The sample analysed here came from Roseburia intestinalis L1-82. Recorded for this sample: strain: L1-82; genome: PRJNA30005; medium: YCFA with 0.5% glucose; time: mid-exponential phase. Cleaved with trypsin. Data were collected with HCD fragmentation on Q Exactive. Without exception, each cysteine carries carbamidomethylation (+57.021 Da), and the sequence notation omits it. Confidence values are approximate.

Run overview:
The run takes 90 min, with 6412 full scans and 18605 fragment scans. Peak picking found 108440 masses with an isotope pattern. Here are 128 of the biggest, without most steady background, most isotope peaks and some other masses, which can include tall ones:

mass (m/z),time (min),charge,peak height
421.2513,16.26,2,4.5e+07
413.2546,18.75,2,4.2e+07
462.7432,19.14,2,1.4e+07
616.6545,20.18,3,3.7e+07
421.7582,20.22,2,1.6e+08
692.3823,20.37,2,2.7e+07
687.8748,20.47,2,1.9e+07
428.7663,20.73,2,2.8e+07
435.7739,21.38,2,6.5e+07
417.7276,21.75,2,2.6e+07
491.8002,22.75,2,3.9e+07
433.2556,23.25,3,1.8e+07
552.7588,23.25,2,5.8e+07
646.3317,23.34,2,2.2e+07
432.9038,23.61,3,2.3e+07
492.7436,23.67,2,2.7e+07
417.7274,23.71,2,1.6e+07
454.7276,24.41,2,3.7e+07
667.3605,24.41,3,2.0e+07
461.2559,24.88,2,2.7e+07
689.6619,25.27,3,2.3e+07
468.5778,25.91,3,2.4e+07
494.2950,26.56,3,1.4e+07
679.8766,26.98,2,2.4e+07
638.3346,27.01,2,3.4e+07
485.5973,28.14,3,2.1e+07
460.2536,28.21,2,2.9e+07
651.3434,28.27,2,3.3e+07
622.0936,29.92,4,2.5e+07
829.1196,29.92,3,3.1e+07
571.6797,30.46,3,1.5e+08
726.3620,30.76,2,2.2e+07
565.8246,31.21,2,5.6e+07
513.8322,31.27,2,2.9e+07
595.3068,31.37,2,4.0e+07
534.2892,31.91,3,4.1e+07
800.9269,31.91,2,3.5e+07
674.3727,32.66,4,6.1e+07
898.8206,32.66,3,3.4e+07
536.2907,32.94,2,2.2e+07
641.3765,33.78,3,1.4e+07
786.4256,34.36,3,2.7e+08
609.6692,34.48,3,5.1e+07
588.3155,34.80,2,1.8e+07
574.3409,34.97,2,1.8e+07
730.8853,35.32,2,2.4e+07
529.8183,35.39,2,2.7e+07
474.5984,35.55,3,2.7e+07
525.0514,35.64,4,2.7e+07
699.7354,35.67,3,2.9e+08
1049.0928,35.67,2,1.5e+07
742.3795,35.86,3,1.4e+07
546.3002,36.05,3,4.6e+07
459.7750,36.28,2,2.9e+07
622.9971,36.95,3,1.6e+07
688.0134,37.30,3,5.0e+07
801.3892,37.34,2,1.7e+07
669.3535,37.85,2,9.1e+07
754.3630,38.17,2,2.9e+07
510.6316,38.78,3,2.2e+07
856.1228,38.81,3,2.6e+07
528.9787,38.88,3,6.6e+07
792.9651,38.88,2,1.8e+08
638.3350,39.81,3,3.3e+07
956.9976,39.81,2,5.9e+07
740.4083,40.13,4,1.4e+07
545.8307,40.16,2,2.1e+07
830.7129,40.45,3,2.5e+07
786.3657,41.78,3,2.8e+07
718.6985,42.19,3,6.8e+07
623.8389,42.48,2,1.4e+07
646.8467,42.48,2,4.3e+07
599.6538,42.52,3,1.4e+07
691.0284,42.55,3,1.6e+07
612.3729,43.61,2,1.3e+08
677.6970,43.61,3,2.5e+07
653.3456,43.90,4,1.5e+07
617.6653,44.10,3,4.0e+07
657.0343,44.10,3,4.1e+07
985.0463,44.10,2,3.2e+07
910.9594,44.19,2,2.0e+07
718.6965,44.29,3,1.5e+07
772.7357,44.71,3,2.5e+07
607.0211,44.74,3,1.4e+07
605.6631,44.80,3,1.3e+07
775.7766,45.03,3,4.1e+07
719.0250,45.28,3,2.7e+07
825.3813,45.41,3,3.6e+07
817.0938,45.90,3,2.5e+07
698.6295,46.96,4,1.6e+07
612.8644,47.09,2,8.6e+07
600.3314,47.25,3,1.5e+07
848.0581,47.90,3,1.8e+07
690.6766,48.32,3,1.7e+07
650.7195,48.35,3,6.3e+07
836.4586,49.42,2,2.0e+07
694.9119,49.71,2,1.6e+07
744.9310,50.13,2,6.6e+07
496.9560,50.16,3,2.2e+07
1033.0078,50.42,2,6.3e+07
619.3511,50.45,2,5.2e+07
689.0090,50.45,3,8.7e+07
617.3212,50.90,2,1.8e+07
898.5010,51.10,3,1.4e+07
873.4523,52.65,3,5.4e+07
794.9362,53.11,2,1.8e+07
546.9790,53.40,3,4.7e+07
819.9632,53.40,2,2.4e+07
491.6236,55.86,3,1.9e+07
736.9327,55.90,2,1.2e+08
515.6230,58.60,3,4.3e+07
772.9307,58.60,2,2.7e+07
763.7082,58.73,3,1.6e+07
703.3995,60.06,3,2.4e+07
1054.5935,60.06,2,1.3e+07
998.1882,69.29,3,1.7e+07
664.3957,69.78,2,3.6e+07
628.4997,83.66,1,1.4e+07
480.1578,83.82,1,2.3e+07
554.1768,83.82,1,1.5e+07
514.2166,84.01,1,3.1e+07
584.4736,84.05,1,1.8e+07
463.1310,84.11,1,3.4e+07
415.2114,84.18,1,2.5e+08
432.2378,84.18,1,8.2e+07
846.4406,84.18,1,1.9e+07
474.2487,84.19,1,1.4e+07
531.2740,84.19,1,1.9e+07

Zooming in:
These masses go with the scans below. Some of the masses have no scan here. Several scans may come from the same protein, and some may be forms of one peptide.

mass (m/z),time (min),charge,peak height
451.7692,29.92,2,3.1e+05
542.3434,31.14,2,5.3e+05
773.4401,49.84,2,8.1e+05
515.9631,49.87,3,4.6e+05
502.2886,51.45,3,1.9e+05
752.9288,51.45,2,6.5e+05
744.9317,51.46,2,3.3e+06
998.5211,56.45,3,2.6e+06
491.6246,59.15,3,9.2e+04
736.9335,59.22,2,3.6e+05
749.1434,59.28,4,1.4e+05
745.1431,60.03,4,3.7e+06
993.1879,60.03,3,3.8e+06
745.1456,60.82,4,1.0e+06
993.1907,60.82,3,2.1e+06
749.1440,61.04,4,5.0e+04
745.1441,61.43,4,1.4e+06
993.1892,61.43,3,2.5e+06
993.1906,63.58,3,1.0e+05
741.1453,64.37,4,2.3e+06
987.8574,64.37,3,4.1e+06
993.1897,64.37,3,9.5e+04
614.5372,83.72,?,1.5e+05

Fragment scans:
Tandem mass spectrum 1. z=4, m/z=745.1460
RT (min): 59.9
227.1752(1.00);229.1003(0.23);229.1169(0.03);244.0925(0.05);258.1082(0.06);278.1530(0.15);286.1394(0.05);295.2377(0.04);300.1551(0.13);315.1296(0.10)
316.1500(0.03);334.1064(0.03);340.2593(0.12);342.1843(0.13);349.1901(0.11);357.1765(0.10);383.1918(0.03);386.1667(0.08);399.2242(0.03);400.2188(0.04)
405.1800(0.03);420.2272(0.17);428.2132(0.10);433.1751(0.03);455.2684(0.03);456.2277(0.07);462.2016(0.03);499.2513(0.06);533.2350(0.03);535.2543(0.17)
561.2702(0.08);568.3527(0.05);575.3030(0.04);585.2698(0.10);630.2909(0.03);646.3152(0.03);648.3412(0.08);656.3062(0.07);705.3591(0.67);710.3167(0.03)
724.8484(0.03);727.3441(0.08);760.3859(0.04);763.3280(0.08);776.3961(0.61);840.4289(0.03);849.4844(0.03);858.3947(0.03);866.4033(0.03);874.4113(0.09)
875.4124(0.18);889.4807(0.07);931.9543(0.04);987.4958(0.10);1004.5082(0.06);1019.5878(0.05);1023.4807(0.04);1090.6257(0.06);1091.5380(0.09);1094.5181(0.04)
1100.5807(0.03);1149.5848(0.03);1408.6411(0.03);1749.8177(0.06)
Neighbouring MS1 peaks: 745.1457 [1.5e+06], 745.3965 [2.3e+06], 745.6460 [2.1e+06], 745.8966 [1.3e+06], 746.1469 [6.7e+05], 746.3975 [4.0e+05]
What it could be:
  ILIPMINEAAFIKM(ox)EGVSDIAGIDAAMK [85%]
  ILIPM(ox)INEAAFIKMEGVSDIAGIDAAMK [5%]
From: 3-hydroxybutyryl-CoA dehydrogenase (hbd, A0AAQ2UA55)
Peak annotations (top candidate): b2 (227.1752); y7 (705.3591); y8 (776.3961); internal-PM (229.1003); y5 (535.2543); y4 (420.2272); y2 (278.1530); internal-IPM (342.1843); internal-DIA (300.1551); b3 (340.2593); y3 (349.1901); internal-PMINE (585.2698); internal-INE (357.1765); internal-INEA (428.2132); internal-NEA (315.1296); y11 (1091.5380); y6 (648.3412); internal-NEAA (386.1667); y9 (889.4807); internal-PMIN (456.2277); internal-PMINEA (656.3062); internal-DAA (258.1082); y10 (1004.5082); internal-EGV (286.1394); internal-NE (244.0925); b5 (568.3527); internal-KM(ox)EG (462.2016); internal-SDI (316.1500); internal-LIPM (455.2684); internal-KM(ox)E (405.1800); internal-DI (229.1169); internal-M(ox)EG (334.1064); internal-M(ox)EGV (433.1751)

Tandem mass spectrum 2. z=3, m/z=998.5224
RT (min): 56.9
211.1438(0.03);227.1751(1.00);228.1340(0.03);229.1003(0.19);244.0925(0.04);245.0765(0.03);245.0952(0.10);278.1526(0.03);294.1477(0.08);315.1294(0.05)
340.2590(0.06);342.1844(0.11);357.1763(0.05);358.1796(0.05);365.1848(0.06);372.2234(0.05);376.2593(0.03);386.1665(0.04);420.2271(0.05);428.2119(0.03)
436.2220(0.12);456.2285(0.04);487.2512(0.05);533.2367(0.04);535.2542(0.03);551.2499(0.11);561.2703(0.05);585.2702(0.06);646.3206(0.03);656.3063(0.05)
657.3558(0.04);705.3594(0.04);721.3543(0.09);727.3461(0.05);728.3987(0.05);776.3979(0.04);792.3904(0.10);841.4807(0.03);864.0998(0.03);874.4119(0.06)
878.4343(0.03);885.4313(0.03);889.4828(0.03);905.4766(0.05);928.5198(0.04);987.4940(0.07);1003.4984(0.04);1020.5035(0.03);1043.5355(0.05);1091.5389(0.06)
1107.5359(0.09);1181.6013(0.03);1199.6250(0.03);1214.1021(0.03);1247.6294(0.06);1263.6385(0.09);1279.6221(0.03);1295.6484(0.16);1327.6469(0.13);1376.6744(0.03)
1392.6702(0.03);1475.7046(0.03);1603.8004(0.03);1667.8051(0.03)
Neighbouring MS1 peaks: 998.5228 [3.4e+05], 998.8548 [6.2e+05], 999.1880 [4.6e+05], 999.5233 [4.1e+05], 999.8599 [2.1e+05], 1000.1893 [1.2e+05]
Relative to scan 1, the neutral mass is about 15.99 Da heavier. Shared peaks include that scan's b2 and b3. Moved by the same mass: scan 1's y2 to 294.1477, y3 to 365.1848, y4 to 436.2220, y5 to 551.2499, y7 to 721.3543.
What it could be:
  ILIPMINEAAFIKM(ox)EGVSDIAGIDAAM(ox)K [80%]
  ILIPM(ox)INEAAFIKMEGVSDIAGIDAAM(ox)K [15%]
From: 3-hydroxybutyryl-CoA dehydrogenase (hbd, A0AAQ2UA55)
Peak annotations (top candidate): b2 (227.1751); internal-PM (229.1003); y25-CH4SO^2+ (1295.6484); y25^2+ (1327.6469); y4 (436.2220); y5 (551.2499); internal-IPM (342.1844); y8 (792.3904); y7 (721.3543); y11 (1107.5359); y2 (294.1477); internal-PMINE (585.2702); y3 (365.1848); b3 (340.2590); y4-CH4SO (372.2234); y9 (905.4766); internal-NEA (315.1294); internal-PMINEA (656.3063); y11-CH4SO (1043.5355); y5-CH4SO (487.2512); y8-CH4SO (728.3987); internal-INE (357.1763); internal-PMIN (456.2285); y7-CH4SO (657.3558); internal-NE (244.0925); internal-NEAA (386.1665); y5-H2O (533.2367); y16-CH4SO (1603.8004); y10 (1020.5035); internal-IP (211.1438); y9-CH4SO (841.4807); y14 (1392.6702); y15-CH4SO (1475.7046); y25^3+ (885.4313); internal-INEA (428.2119); y6-H2O (646.3206); internal-IN (228.1340); y16 (1667.8051); y13-CH4SO (1199.6250)

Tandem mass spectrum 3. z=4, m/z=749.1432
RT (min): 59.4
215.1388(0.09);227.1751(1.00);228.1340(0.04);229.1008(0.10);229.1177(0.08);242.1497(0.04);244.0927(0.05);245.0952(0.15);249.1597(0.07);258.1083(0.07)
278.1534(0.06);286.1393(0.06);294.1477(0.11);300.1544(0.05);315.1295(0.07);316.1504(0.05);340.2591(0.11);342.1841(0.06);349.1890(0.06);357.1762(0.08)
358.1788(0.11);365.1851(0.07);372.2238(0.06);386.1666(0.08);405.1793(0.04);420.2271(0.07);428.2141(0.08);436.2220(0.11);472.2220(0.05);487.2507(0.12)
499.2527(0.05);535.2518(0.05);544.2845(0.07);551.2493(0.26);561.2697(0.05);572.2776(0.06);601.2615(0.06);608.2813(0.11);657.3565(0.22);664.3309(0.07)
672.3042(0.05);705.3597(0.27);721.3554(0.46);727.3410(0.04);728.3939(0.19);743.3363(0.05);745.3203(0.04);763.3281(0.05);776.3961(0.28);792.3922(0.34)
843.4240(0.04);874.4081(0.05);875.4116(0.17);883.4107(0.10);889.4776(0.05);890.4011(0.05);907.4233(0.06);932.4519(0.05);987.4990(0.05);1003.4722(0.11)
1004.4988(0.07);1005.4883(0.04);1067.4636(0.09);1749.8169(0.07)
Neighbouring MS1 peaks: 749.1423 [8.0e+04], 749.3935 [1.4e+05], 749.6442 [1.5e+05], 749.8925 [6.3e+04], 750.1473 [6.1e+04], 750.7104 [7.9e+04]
What it could be:
  ILIPMINEAAFIKM(ox)EGVSDIAGIDAAM(ox)K [30%]
  ILIPM(ox)INEAAFIKM(ox)EGVSDIAGIDAAMK [30%]
  ILIPM(ox)INEAAFIKMEGVSDIAGIDAAM(ox)K [30%]
From: 3-hydroxybutyryl-CoA dehydrogenase (hbd, A0AAQ2UA55)
Peak annotations (top candidate): b2 (227.1751); y7 (721.3554); y8 (792.3922); y5 (551.2493); y7-CH4SO (657.3565); y8-CH4SO (728.3939); y5-CH4SO (487.2507); b3 (340.2591); y10-NH3 (1003.4722); y2 (294.1477); y4 (436.2220); internal-INE (357.1762); internal-INEA (428.2141); internal-NEAA (386.1666); y3 (365.1851); y6 (664.3309); internal-DAA (258.1083); internal-NEA (315.1295); y4-CH4SO (372.2238); internal-EGV (286.1393); internal-IPM (342.1841); internal-DIA (300.1544); internal-SDI (316.1504); internal-KM(ox)E (405.1793); internal-IAG (242.1497)

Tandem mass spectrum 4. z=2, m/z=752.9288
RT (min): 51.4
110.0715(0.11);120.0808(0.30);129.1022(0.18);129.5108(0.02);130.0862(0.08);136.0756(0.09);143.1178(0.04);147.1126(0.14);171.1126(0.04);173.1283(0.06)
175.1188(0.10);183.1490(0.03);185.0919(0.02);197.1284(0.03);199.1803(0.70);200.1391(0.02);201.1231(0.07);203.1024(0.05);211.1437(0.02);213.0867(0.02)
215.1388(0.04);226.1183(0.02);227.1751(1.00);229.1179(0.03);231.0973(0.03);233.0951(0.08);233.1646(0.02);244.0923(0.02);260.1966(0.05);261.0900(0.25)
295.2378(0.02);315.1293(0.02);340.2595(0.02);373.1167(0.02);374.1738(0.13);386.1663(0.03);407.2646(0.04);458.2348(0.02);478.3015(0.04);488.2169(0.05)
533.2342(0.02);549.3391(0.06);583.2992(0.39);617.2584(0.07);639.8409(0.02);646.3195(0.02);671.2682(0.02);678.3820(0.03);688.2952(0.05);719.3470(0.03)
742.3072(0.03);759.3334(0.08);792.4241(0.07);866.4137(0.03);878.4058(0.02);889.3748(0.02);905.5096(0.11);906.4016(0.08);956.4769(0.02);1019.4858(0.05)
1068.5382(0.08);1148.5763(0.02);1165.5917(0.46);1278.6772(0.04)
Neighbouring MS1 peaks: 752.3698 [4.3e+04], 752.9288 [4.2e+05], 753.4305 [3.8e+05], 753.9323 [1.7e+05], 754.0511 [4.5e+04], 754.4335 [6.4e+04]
What it could be:
  ILIPM(diox)INEAAFIK [90%]
From: 3-hydroxybutyryl-CoA dehydrogenase (hbd, A0AAQ2UA55)
Peak annotations: b2 (227.1751); a2 (199.1803); y10 (1165.5917); y10^2+ (583.2992); Imm-F (120.0808); internal-PM(diox) (261.0900); y1-H2O (129.1022); y1 (147.1126); internal-IPM(diox) (374.1738); y8 (905.5096); y9 (1068.5382); y1-NH3 (130.0862); internal-PM(diox)-CO (233.0951); y7 (792.4241); internal-PM(diox)INE (617.2584); y5 (549.3391); internal-PM(diox)IN (488.2169); y2 (260.1966); internal-PM(diox)INEA (688.2952); y4 (478.3015); y3 (407.2646); y11 (1278.6772); internal-IP-CO (183.1490); y6 (678.3820); internal-NEAA (386.1663); y11^2+ (639.8409); internal-NE (244.0923); internal-IP (211.1437); b3 (340.2595); internal-NEA (315.1293)

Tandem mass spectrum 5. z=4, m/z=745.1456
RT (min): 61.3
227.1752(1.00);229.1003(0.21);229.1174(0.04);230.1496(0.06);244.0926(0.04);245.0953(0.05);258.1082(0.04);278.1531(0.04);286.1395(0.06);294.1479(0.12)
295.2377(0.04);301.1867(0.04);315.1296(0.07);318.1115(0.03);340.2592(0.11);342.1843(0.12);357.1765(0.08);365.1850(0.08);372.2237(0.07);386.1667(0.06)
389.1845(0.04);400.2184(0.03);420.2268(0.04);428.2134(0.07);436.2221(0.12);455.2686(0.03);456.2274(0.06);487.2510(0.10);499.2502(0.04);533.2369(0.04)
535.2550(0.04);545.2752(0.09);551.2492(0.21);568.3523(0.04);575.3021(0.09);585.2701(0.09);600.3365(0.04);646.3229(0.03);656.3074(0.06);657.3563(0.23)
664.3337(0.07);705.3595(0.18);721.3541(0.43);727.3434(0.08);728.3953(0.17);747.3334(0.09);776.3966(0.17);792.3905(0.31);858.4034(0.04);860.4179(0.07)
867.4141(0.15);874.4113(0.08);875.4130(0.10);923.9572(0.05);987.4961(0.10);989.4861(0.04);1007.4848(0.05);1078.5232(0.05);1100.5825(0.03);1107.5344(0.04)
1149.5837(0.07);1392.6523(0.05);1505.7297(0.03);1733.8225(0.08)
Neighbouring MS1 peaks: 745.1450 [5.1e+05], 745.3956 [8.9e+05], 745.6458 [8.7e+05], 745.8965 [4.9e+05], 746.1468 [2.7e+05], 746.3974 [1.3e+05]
Same precursor as scan 1. A modification may sit on another residue here, which would move the fragments between the two sites. Recurring here: that scan's b2, b3 and b5.
What it could be:
  ILIPMINEAAFIKMEGVSDIAGIDAAM(ox)K [90%]
From: 3-hydroxybutyryl-CoA dehydrogenase (hbd, A0AAQ2UA55)
Peak annotations: b2 (227.1752); y7 (721.3541); y8 (792.3905); y7-CH4SO (657.3563); y5 (551.2492); internal-PM (229.1003); y8-CH4SO (728.3953); y2 (294.1479); internal-IPM (342.1843); y4 (436.2221); b3 (340.2592); y5-CH4SO (487.2510); internal-PMINE (585.2701); y3 (365.1850); internal-INE (357.1765); y4-CH4SO (372.2237); internal-NEA (315.1296); y6 (664.3337); internal-INEA (428.2134); internal-PMIN (456.2274); internal-PMINEA (656.3074); internal-EGV (286.1395); y2-CH4SO (230.1496); internal-NEAA (386.1667); internal-DAA (258.1082); internal-DI (229.1174); y5-H2O (533.2369); internal-NE (244.0926); y3-CH4SO (301.1867); y11 (1107.5344); y6-CH4SO (600.3365); b5 (568.3523); internal-KME (389.1845); internal-MEG (318.1115); y6-H2O (646.3229); internal-LIPM (455.2686)

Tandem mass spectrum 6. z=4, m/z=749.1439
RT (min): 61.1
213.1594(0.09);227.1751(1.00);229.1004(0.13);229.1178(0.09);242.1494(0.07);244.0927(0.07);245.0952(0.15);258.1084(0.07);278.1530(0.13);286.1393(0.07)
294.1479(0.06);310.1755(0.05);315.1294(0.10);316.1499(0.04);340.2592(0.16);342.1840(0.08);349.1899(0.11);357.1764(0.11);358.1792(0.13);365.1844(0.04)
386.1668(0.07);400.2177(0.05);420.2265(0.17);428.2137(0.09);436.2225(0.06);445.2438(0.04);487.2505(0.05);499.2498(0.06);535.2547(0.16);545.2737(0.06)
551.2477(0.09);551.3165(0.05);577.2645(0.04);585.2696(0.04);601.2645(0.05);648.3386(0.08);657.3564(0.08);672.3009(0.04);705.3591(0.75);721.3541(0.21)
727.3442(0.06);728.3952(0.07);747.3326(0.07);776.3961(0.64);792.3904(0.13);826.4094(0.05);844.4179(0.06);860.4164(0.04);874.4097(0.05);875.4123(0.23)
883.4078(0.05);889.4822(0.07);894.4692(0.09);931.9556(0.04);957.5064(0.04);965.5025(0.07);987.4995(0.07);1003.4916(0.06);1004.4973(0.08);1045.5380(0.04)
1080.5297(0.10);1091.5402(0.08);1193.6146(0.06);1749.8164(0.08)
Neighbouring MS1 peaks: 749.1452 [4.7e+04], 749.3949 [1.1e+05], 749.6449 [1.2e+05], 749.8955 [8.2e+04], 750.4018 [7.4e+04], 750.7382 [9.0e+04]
Compared with scan 1, the neutral mass is about 15.99 Da heavier. Recurring here: scan 1's y3, y4, y5, y6, y7, y8, y9 and y11.
What it could be:
  ILIPM(ox)INEAAFIKM(ox)EGVSDIAGIDAAMK [90%]
From: 3-hydroxybutyryl-CoA dehydrogenase (hbd, A0AAQ2UA55)
Peak annotations: b2 (227.1751); y7 (705.3591); y8 (776.3961); y4 (420.2265); y5 (535.2547); b3 (340.2592); internal-PM(ox) (245.0952); internal-IPM(ox) (358.1792); y2 (278.1530); internal-INE (357.1764); y3 (349.1899); internal-NEA (315.1294); internal-INEA (428.2137); internal-DI (229.1178); y11 (1091.5402); y6 (648.3386); internal-EGV (286.1393); internal-DAA (258.1084); internal-NE (244.0927); internal-IAG (242.1494); internal-NEAA (386.1668); y9 (889.4822); y16^2+ (826.4094); internal-PM(ox)INE (601.2645); internal-PM(ox)INEA (672.3009); internal-SDI (316.1499); y9^2+ (445.2438)

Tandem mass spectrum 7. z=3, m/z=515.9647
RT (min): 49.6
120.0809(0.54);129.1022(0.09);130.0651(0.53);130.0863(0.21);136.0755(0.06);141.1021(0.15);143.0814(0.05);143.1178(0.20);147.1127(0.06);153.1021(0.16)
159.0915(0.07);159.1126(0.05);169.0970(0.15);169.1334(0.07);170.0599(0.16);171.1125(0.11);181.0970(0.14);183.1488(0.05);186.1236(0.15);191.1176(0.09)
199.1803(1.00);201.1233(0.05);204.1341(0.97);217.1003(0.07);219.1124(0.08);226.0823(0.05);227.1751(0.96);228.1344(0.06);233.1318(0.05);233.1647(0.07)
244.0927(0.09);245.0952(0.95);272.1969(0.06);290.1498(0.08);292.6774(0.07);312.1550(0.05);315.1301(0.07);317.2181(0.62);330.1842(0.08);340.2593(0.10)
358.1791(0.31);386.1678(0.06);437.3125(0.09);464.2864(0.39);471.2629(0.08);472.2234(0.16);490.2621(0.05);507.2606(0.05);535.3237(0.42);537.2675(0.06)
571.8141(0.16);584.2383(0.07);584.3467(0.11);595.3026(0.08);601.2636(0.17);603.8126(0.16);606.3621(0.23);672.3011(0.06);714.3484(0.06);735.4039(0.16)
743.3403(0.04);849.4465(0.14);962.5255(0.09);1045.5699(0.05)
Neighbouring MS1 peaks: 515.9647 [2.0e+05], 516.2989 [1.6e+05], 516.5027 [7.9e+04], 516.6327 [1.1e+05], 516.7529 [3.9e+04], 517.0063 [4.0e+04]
What it could be: none found

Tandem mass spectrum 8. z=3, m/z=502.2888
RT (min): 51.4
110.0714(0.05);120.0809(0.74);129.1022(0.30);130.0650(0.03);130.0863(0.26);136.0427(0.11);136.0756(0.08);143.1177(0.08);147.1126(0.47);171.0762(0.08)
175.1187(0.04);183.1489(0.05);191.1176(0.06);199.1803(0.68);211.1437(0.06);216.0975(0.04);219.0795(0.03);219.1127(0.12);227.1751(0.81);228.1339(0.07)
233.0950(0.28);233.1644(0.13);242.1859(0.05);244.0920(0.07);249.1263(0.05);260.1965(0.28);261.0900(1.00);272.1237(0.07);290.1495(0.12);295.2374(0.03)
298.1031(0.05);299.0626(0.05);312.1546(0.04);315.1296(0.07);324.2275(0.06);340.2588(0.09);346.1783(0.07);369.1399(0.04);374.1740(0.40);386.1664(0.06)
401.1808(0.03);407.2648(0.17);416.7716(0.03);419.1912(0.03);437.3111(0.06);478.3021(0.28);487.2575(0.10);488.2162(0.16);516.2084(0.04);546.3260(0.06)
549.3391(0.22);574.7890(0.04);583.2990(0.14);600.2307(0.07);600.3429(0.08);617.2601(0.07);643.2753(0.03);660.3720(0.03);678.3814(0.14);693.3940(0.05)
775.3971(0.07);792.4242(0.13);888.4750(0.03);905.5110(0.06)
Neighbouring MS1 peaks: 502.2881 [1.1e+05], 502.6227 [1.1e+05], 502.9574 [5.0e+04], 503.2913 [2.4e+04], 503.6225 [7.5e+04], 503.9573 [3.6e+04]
Same neutral mass as scan 4, at another charge and at about the same time. Recurring here: scan 4's y2, y3, y4, y5, y6, y7, y8 and y10^2+.
What it could be:
  ILIPM(diox)INEAAFIK [90%]
From: 3-hydroxybutyryl-CoA dehydrogenase (hbd, A0AAQ2UA55)
Peak annotations: internal-PM(diox) (261.0900); b2 (227.1751); Imm-F (120.0809); a2 (199.1803); y1 (147.1126); internal-IPM(diox) (374.1740); y1-H2O (129.1022); internal-PM(diox)-CO (233.0950); y4 (478.3021); y2 (260.1965); y1-NH3 (130.0863); y5 (549.3391); y3 (407.2648); internal-PM(diox)IN (488.2162); y10^2+ (583.2990); y6 (678.3814); y7 (792.4242); internal-AAF (290.1495); internal-AF (219.1127); internal-LIPM(diox) (487.2575); b3 (340.2588); b5 (600.3429); y7-NH3 (775.3971); internal-NE (244.0920); internal-IN (228.1339); internal-EAA (272.1237); internal-PM(diox)INE (617.2601); internal-NEA (315.1296); internal-IP (211.1437); b4 (437.3111); internal-AF-CO (191.1176); internal-LIP (324.2275); internal-NEAA (386.1664); y8 (905.5110); internal-IP-CO (183.1489); y2-H2O (242.1859); y10-NH3^2+ (574.7890); internal-NE-CO (216.0975); y6-H2O (660.3720); y8-NH3 (888.4750); internal-EAAF (419.1912)

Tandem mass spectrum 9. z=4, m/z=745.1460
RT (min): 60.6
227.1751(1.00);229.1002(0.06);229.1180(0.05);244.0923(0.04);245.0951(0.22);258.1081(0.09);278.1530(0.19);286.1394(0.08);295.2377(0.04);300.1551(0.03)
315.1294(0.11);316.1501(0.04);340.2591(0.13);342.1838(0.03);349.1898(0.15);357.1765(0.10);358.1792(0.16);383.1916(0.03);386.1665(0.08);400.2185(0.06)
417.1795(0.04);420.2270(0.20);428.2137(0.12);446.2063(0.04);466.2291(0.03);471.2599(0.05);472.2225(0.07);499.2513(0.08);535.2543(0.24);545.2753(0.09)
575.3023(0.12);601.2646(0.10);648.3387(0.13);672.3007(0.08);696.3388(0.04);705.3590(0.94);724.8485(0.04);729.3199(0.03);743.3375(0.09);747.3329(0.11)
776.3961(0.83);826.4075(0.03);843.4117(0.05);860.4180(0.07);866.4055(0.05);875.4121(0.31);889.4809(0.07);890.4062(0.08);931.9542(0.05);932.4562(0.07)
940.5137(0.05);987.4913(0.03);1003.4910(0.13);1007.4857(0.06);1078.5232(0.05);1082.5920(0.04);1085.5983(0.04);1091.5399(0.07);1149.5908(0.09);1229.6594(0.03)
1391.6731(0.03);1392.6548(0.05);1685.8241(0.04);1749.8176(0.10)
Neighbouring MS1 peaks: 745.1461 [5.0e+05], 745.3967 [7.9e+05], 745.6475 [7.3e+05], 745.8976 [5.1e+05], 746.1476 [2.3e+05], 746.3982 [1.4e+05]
The same precursor as scan 1. A modification may sit on another residue here, which would move the fragments between the two sites. Recurring here: scan 1's y3, y4, y5, y6, y7, y8, y9 and y11.
What it could be:
  ILIPM(ox)INEAAFIKMEGVSDIAGIDAAMK [98%]
From: 3-hydroxybutyryl-CoA dehydrogenase (hbd, A0AAQ2UA55)
Peak annotations: b2 (227.1751); y7 (705.3590); y8 (776.3961); y5 (535.2543); internal-PM(ox) (245.0951); y4 (420.2270); y2 (278.1530); internal-IPM(ox) (358.1792); y3 (349.1898); y6 (648.3387); b3 (340.2591); internal-INEA (428.2137); internal-NEA (315.1294); internal-PM(ox)INE (601.2646); internal-INE (357.1765); internal-DAA (258.1081); internal-NEAA (386.1665); internal-EGV (286.1394); internal-PM(ox)INEA (672.3007); y9 (889.4809); y11 (1091.5399); internal-PM(ox)IN (472.2225); internal-LIPM(ox) (471.2599); internal-DI (229.1180); b8 (940.5137); b10 (1082.5920); internal-MEGV (417.1795); internal-NE (244.0923); internal-KMEG (446.2063); internal-SDI (316.1501); internal-DIA (300.1551); b11 (1229.6594)

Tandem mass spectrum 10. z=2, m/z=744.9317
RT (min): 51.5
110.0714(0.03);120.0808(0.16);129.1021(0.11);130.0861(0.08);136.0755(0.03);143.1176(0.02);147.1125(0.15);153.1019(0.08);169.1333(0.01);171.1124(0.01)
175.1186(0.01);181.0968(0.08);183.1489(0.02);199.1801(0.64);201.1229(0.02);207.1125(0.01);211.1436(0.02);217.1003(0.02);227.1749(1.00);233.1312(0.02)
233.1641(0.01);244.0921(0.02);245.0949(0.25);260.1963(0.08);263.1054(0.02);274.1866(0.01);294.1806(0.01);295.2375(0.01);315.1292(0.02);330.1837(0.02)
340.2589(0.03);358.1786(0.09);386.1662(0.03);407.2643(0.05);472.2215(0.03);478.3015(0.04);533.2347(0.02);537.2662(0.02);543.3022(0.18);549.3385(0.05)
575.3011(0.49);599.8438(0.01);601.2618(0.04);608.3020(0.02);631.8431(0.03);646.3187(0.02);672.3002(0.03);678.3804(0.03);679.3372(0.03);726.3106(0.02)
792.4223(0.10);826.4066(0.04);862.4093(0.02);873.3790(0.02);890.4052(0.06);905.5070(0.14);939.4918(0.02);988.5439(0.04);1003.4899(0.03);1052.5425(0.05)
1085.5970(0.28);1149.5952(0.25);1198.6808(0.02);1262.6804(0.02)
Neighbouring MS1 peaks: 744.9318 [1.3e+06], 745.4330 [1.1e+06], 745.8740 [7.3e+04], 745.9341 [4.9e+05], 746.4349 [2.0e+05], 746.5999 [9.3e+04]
Relative to scan 4, this peptide measures about 15.99 Da lighter. Recurring here: that scan's y1, y2, y3, y4, y5, y6, y7 and y8. Shifted by that mass, divided by the ion's charge: scan 4's y9 to 1052.5425, y10 to 1149.5952, y10^2+ to 575.3011, y11 to 1262.6804, y11^2+ to 631.8431.
What it could be:
  ILIPM(ox)INEAAFIK [99%]
From: 3-hydroxybutyryl-CoA dehydrogenase (hbd, A0AAQ2UA55)
Peak annotations: b2 (227.1749); a2 (199.1801); y10^2+ (575.3011); y10-CH4SO (1085.5970); internal-PM(ox) (245.0949); y10 (1149.5952); y10-CH4SO^2+ (543.3022); Imm-F (120.0808); y1 (147.1125); y8 (905.5070); y1-H2O (129.1021); y7 (792.4223); internal-IPM(ox) (358.1786); y1-NH3 (130.0861); y2 (260.1963); y5 (549.3385); y9 (1052.5425); y3 (407.2643); y9-CH4SO (988.5439); y4 (478.3015); internal-PM(ox)INE (601.2618); internal-PM(ox)INEA (672.3002); internal-PM(ox)IN (472.2215); y11^2+ (631.8431); y6 (678.3804); b3 (340.2589); internal-NEAA (386.1662); internal-IP-CO (183.1489); y11-CH4SO (1198.6808); internal-IP (211.1436); internal-PM(ox)-CO (217.1003); internal-NE (244.0921); internal-NEA (315.1292); y11 (1262.6804); y11-CH4SO^2+ (599.8438)

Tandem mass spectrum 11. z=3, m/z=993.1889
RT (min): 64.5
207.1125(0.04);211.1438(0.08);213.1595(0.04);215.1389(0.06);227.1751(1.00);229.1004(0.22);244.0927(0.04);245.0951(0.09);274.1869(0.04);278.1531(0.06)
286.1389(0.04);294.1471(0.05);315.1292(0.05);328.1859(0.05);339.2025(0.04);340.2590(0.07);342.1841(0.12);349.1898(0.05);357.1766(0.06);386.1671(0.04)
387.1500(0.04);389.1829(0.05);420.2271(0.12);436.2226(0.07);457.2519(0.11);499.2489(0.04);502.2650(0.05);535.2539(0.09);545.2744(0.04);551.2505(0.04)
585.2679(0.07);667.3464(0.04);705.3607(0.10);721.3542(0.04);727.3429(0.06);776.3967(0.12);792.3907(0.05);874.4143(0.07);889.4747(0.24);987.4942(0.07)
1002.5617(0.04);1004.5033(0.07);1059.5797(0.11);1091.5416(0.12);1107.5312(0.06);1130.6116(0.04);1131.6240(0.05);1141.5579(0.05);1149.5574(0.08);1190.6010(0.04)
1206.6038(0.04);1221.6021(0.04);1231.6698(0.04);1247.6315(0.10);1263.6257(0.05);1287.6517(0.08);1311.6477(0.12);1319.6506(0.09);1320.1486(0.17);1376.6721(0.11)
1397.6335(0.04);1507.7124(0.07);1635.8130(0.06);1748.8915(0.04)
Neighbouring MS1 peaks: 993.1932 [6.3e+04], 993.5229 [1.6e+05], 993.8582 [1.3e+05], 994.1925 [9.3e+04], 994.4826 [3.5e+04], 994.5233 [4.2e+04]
The same neutral mass as scan 1, in a different charge state, but 5 min later. A modification may sit on another residue here, which would move the fragments between the two sites. Recurring here: that scan's y3, y4, y5, y7, y8, y9, y10 and y11.
What it could be:
  ILIPM(ox)INEAAFIKMEGVSDIAGIDAAMK [99%]
From: 3-hydroxybutyryl-CoA dehydrogenase (hbd, A0AAQ2UA55)
Peak annotations: b2 (227.1751); y9 (889.4747); y25^2+ iso1 (1320.1486); y11 (1091.5416); y8 (776.3967); y4 (420.2271); y14 (1376.6721); y7 (705.3607); y13 (1247.6315); internal-PM(ox) (245.0951); y5 (535.2539); y25^2+ (1319.6506); y25-CH4SO^2+ (1287.6517); internal-IP (211.1438); y15 (1507.7124); b3 (340.2590); y10 (1004.5033); internal-INE (357.1766); y16 (1635.8130); y2 (278.1531); y3 (349.1898); internal-KME (389.1829); internal-NEA (315.1292); internal-EGV (286.1389); y12 (1190.6010); internal-NEAA (386.1671); internal-NE (244.0927); y17 (1748.8915)

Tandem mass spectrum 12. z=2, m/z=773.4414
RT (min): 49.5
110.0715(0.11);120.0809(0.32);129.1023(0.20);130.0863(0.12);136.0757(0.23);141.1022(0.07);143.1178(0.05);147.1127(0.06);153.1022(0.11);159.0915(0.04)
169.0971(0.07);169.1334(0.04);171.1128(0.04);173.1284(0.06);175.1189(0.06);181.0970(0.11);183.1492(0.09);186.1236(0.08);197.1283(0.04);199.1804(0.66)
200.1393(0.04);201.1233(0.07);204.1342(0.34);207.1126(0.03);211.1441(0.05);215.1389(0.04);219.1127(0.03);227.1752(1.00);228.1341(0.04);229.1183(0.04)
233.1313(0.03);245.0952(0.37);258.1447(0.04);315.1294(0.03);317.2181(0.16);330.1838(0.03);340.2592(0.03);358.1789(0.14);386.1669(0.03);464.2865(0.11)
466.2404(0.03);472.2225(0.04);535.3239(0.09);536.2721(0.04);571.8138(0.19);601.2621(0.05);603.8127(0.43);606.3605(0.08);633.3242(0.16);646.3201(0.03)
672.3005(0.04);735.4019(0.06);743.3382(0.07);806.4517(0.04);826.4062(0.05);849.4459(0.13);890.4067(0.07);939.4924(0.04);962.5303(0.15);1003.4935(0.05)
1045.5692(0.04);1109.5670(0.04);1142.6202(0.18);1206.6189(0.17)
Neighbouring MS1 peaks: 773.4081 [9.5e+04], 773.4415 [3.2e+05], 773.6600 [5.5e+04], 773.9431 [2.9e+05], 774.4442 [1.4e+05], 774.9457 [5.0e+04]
What it could be: unidentified

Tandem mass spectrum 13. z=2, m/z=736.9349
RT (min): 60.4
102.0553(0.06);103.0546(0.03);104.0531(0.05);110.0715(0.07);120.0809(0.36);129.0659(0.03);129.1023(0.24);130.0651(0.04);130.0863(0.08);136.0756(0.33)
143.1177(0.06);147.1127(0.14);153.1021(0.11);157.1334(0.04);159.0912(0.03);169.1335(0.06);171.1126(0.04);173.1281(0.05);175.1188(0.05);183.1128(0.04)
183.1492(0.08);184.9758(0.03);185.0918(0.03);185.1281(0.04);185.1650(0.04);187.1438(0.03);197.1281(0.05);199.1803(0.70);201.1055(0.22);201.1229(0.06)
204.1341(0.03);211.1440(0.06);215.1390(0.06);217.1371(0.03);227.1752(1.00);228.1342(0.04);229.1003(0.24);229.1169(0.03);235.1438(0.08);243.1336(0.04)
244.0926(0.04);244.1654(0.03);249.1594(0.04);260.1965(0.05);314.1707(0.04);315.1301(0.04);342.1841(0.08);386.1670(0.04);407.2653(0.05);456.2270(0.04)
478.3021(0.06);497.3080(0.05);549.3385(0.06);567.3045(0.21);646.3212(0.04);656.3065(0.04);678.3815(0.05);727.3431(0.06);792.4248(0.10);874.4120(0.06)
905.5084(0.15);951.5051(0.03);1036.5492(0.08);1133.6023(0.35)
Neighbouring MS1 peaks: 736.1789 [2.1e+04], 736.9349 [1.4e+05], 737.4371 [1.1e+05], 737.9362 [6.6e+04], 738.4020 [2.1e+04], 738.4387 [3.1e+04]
Compared with scan 10, this peptide measures about 15.99 Da lighter. Shared peaks include that scan's y1, y2, y3, y4, y5, y6, y7 and y8. Shifted by that mass, divided by the ion's charge: that scan's y9 to 1036.5492, y10 to 1133.6023, y10^2+ to 567.3045.
What it could be:
  ILIPMINEAAFIK [99%]
From: 3-hydroxybutyryl-CoA dehydrogenase (hbd, A0AAQ2UA55)
Peak annotations: b2 (227.1752); a2 (199.1803); Imm-F (120.0809); y10 (1133.6023); internal-PM (229.1003); y1-H2O (129.1023); internal-PM-CO (201.1055); y10^2+ (567.3045); y8 (905.5084); y1 (147.1127); y7 (792.4248); y9 (1036.5492); y1-NH3 (130.0863); internal-IP-CO (183.1492); internal-IPM (342.1841); y4 (478.3021); internal-IP (211.1440); y5 (549.3385); Imm-E (102.0553); y3 (407.2653); y2 (260.1965); y6 (678.3815); Imm-M (104.0531); internal-PMIN (456.2270); internal-IN (228.1342); internal-NEAA (386.1670); internal-NEA (315.1301); internal-PMINEA (656.3065); internal-NE (244.0926)

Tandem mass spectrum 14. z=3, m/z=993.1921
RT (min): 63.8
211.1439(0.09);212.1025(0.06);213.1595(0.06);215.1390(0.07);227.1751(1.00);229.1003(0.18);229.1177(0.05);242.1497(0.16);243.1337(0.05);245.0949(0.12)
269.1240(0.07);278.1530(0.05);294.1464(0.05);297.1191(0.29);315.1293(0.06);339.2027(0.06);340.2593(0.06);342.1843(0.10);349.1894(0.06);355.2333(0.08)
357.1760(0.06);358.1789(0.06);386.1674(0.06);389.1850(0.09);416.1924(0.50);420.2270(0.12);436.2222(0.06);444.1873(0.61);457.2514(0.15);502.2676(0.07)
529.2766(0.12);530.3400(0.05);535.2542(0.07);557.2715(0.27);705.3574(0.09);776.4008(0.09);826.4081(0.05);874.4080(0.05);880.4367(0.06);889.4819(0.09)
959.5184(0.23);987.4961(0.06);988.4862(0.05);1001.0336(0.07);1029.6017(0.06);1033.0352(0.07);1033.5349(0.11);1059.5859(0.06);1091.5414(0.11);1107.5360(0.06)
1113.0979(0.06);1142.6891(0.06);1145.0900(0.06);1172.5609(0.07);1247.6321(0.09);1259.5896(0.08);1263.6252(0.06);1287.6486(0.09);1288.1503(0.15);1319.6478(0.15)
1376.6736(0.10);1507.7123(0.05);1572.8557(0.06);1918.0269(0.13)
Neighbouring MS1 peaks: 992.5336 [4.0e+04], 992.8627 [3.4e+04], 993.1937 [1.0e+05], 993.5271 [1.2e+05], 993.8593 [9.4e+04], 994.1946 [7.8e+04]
The same neutral mass as scan 1, at another charge, but 4 min later. A modification may sit on another residue here, which would move the fragments between the two sites. The peaks in common include that scan's y2, y3, y4, y5, y7, y8, y9 and y11.
What it could be:
  ILIPM(ox)INEAAFIKMEGVSDIAGIDAAMK [55%]
  ILIPMINEAAFIKM(ox)EGVSDIAGIDAAMK [30%]
From: 3-hydroxybutyryl-CoA dehydrogenase (hbd, A0AAQ2UA55)
Peak annotations (top candidate): b2 (227.1751); internal-NEA-H2O (297.1191); internal-IAG (242.1497); y25^2+ (1319.6478); y25-CH4SO^2+ iso1 (1288.1503); y4 (420.2270); y11 (1091.5414); y14 (1376.6736); y8 (776.4008); y9 (889.4819); y7 (705.3574); internal-KME (389.1850); y13 (1247.6321); y25-CH4SO^2+ (1287.6486); internal-IAGI (355.2333); y5 (535.2542); internal-IKME (502.2676); internal-IPM(ox) (358.1789); internal-INE (357.1760); b3 (340.2593); internal-NEA (315.1293); y3 (349.1894); internal-NEAA (386.1674); y2 (278.1530); y15 (1507.7123)

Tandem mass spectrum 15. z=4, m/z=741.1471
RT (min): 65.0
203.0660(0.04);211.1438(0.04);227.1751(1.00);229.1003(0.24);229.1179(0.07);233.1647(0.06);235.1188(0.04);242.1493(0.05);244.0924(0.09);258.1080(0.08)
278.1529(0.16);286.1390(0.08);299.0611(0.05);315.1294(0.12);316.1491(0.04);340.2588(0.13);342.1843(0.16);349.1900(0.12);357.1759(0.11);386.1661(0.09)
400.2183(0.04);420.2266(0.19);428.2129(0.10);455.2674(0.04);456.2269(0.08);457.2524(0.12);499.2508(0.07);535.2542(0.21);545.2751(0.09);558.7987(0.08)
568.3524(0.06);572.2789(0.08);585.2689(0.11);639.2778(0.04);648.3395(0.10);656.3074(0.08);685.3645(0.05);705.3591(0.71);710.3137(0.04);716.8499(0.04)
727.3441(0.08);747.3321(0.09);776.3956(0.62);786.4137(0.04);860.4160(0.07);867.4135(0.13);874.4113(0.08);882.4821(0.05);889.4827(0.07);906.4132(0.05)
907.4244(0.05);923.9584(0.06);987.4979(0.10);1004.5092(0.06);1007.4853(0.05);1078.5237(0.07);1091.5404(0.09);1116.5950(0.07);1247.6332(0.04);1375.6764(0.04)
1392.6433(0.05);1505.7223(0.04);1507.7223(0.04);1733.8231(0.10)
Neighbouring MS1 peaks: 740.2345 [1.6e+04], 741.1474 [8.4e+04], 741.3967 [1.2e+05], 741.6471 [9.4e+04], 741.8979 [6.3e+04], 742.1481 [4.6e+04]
Compared with scan 11, the neutral mass is about 15.99 Da lighter. Shared peaks include scan 11's y5, y7, y8, y9, y10, y11, y13 and y15.
What it could be:
  ILIPMINEAAFIKMEGVSDIAGIDAAMK [99%]
From: 3-hydroxybutyryl-CoA dehydrogenase (hbd, A0AAQ2UA55)
Peak annotations: b2 (227.1751); y7 (705.3591); y8 (776.3956); internal-PM (229.1003); y5 (535.2542); y4 (420.2266); y2 (278.1529); internal-IPM (342.1843); b3 (340.2588); y3 (349.1900); internal-NEA (315.1294); internal-PMINE (585.2689); internal-INE (357.1759); internal-INEA (428.2129); y6 (648.3395); internal-NEAA (386.1661); internal-NE (244.0924); y11 (1091.5404); internal-PMIN (456.2269); internal-DAA (258.1080); internal-PMINEA (656.3074); internal-EGV (286.1390); internal-DI (229.1179); y9 (889.4827); y10 (1004.5092); b5 (568.3524); internal-IAG (242.1493); internal-SD (203.0660); y13 (1247.6332); internal-LIPM (455.2674); internal-IP (211.1438); internal-SDI (316.1491); y15 (1507.7223)

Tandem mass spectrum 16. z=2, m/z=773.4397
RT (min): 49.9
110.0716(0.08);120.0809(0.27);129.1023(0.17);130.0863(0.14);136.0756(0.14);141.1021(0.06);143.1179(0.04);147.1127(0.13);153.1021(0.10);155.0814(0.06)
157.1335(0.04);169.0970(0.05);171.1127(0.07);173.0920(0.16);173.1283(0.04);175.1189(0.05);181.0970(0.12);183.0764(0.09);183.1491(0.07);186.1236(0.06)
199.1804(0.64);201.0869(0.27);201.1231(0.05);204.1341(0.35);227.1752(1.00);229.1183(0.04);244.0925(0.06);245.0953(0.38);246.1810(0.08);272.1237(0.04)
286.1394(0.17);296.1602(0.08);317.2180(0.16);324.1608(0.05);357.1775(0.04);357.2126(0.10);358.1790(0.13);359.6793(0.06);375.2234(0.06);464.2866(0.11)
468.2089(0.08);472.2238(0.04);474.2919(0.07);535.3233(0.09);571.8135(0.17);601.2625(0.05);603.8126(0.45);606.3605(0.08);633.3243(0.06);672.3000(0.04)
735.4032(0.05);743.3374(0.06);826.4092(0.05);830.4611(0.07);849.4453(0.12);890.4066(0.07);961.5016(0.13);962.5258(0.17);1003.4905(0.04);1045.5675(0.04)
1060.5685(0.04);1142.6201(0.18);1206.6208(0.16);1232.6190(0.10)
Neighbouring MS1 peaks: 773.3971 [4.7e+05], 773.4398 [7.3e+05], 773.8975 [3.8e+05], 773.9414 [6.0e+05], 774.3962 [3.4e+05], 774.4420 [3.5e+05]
What it could be: no reliable match

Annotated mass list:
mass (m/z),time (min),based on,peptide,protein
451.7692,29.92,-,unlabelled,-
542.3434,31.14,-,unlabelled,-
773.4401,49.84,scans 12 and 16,unlabelled,-
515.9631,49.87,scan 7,unlabelled,-
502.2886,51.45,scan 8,ILIPM(diox)INEAAFIK,hbd
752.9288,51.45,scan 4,ILIPM(diox)INEAAFIK,hbd
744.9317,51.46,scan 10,ILIPM(ox)INEAAFIK,hbd
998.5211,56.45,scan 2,ILIPMINEAAFIKM(ox)EGVSDIAGIDAAM(ox)K (site uncertain),hbd
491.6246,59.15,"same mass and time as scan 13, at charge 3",ILIPMINEAAFIK,hbd
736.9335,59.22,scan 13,ILIPMINEAAFIK,hbd
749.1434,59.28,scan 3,ILIPMINEAAFIKM(ox)EGVSDIAGIDAAM(ox)K (site uncertain),hbd
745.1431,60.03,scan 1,ILIPMINEAAFIKM(ox)EGVSDIAGIDAAMK (site uncertain),hbd
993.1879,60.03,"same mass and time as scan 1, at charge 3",ILIPMINEAAFIKM(ox)EGVSDIAGIDAAMK (site uncertain),hbd
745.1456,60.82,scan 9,ILIPM(ox)INEAAFIKMEGVSDIAGIDAAMK,hbd
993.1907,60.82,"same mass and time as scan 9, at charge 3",ILIPM(ox)INEAAFIKMEGVSDIAGIDAAMK,hbd
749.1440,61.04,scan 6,ILIPM(ox)INEAAFIKM(ox)EGVSDIAGIDAAMK,hbd
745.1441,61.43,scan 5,ILIPMINEAAFIKMEGVSDIAGIDAAM(ox)K,hbd
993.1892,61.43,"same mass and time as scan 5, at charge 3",ILIPMINEAAFIKMEGVSDIAGIDAAM(ox)K,hbd
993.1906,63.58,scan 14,ILIPM(ox)INEAAFIKMEGVSDIAGIDAAMK (site uncertain),hbd
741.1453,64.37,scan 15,ILIPMINEAAFIKMEGVSDIAGIDAAMK,hbd
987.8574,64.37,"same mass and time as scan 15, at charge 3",ILIPMINEAAFIKMEGVSDIAGIDAAMK,hbd
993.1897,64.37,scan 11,ILIPM(ox)INEAAFIKMEGVSDIAGIDAAMK,hbd
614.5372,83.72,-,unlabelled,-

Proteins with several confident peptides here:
- Scans 1, 2, 3, 4, 5, 6, 8, 9, 10, 11, 13, 14 and 15: 2 peptides of 3-hydroxybutyryl-CoA dehydrogenase (hbd, A0AAQ2UA55). These scans cover residues 188-215 of its 290 residues.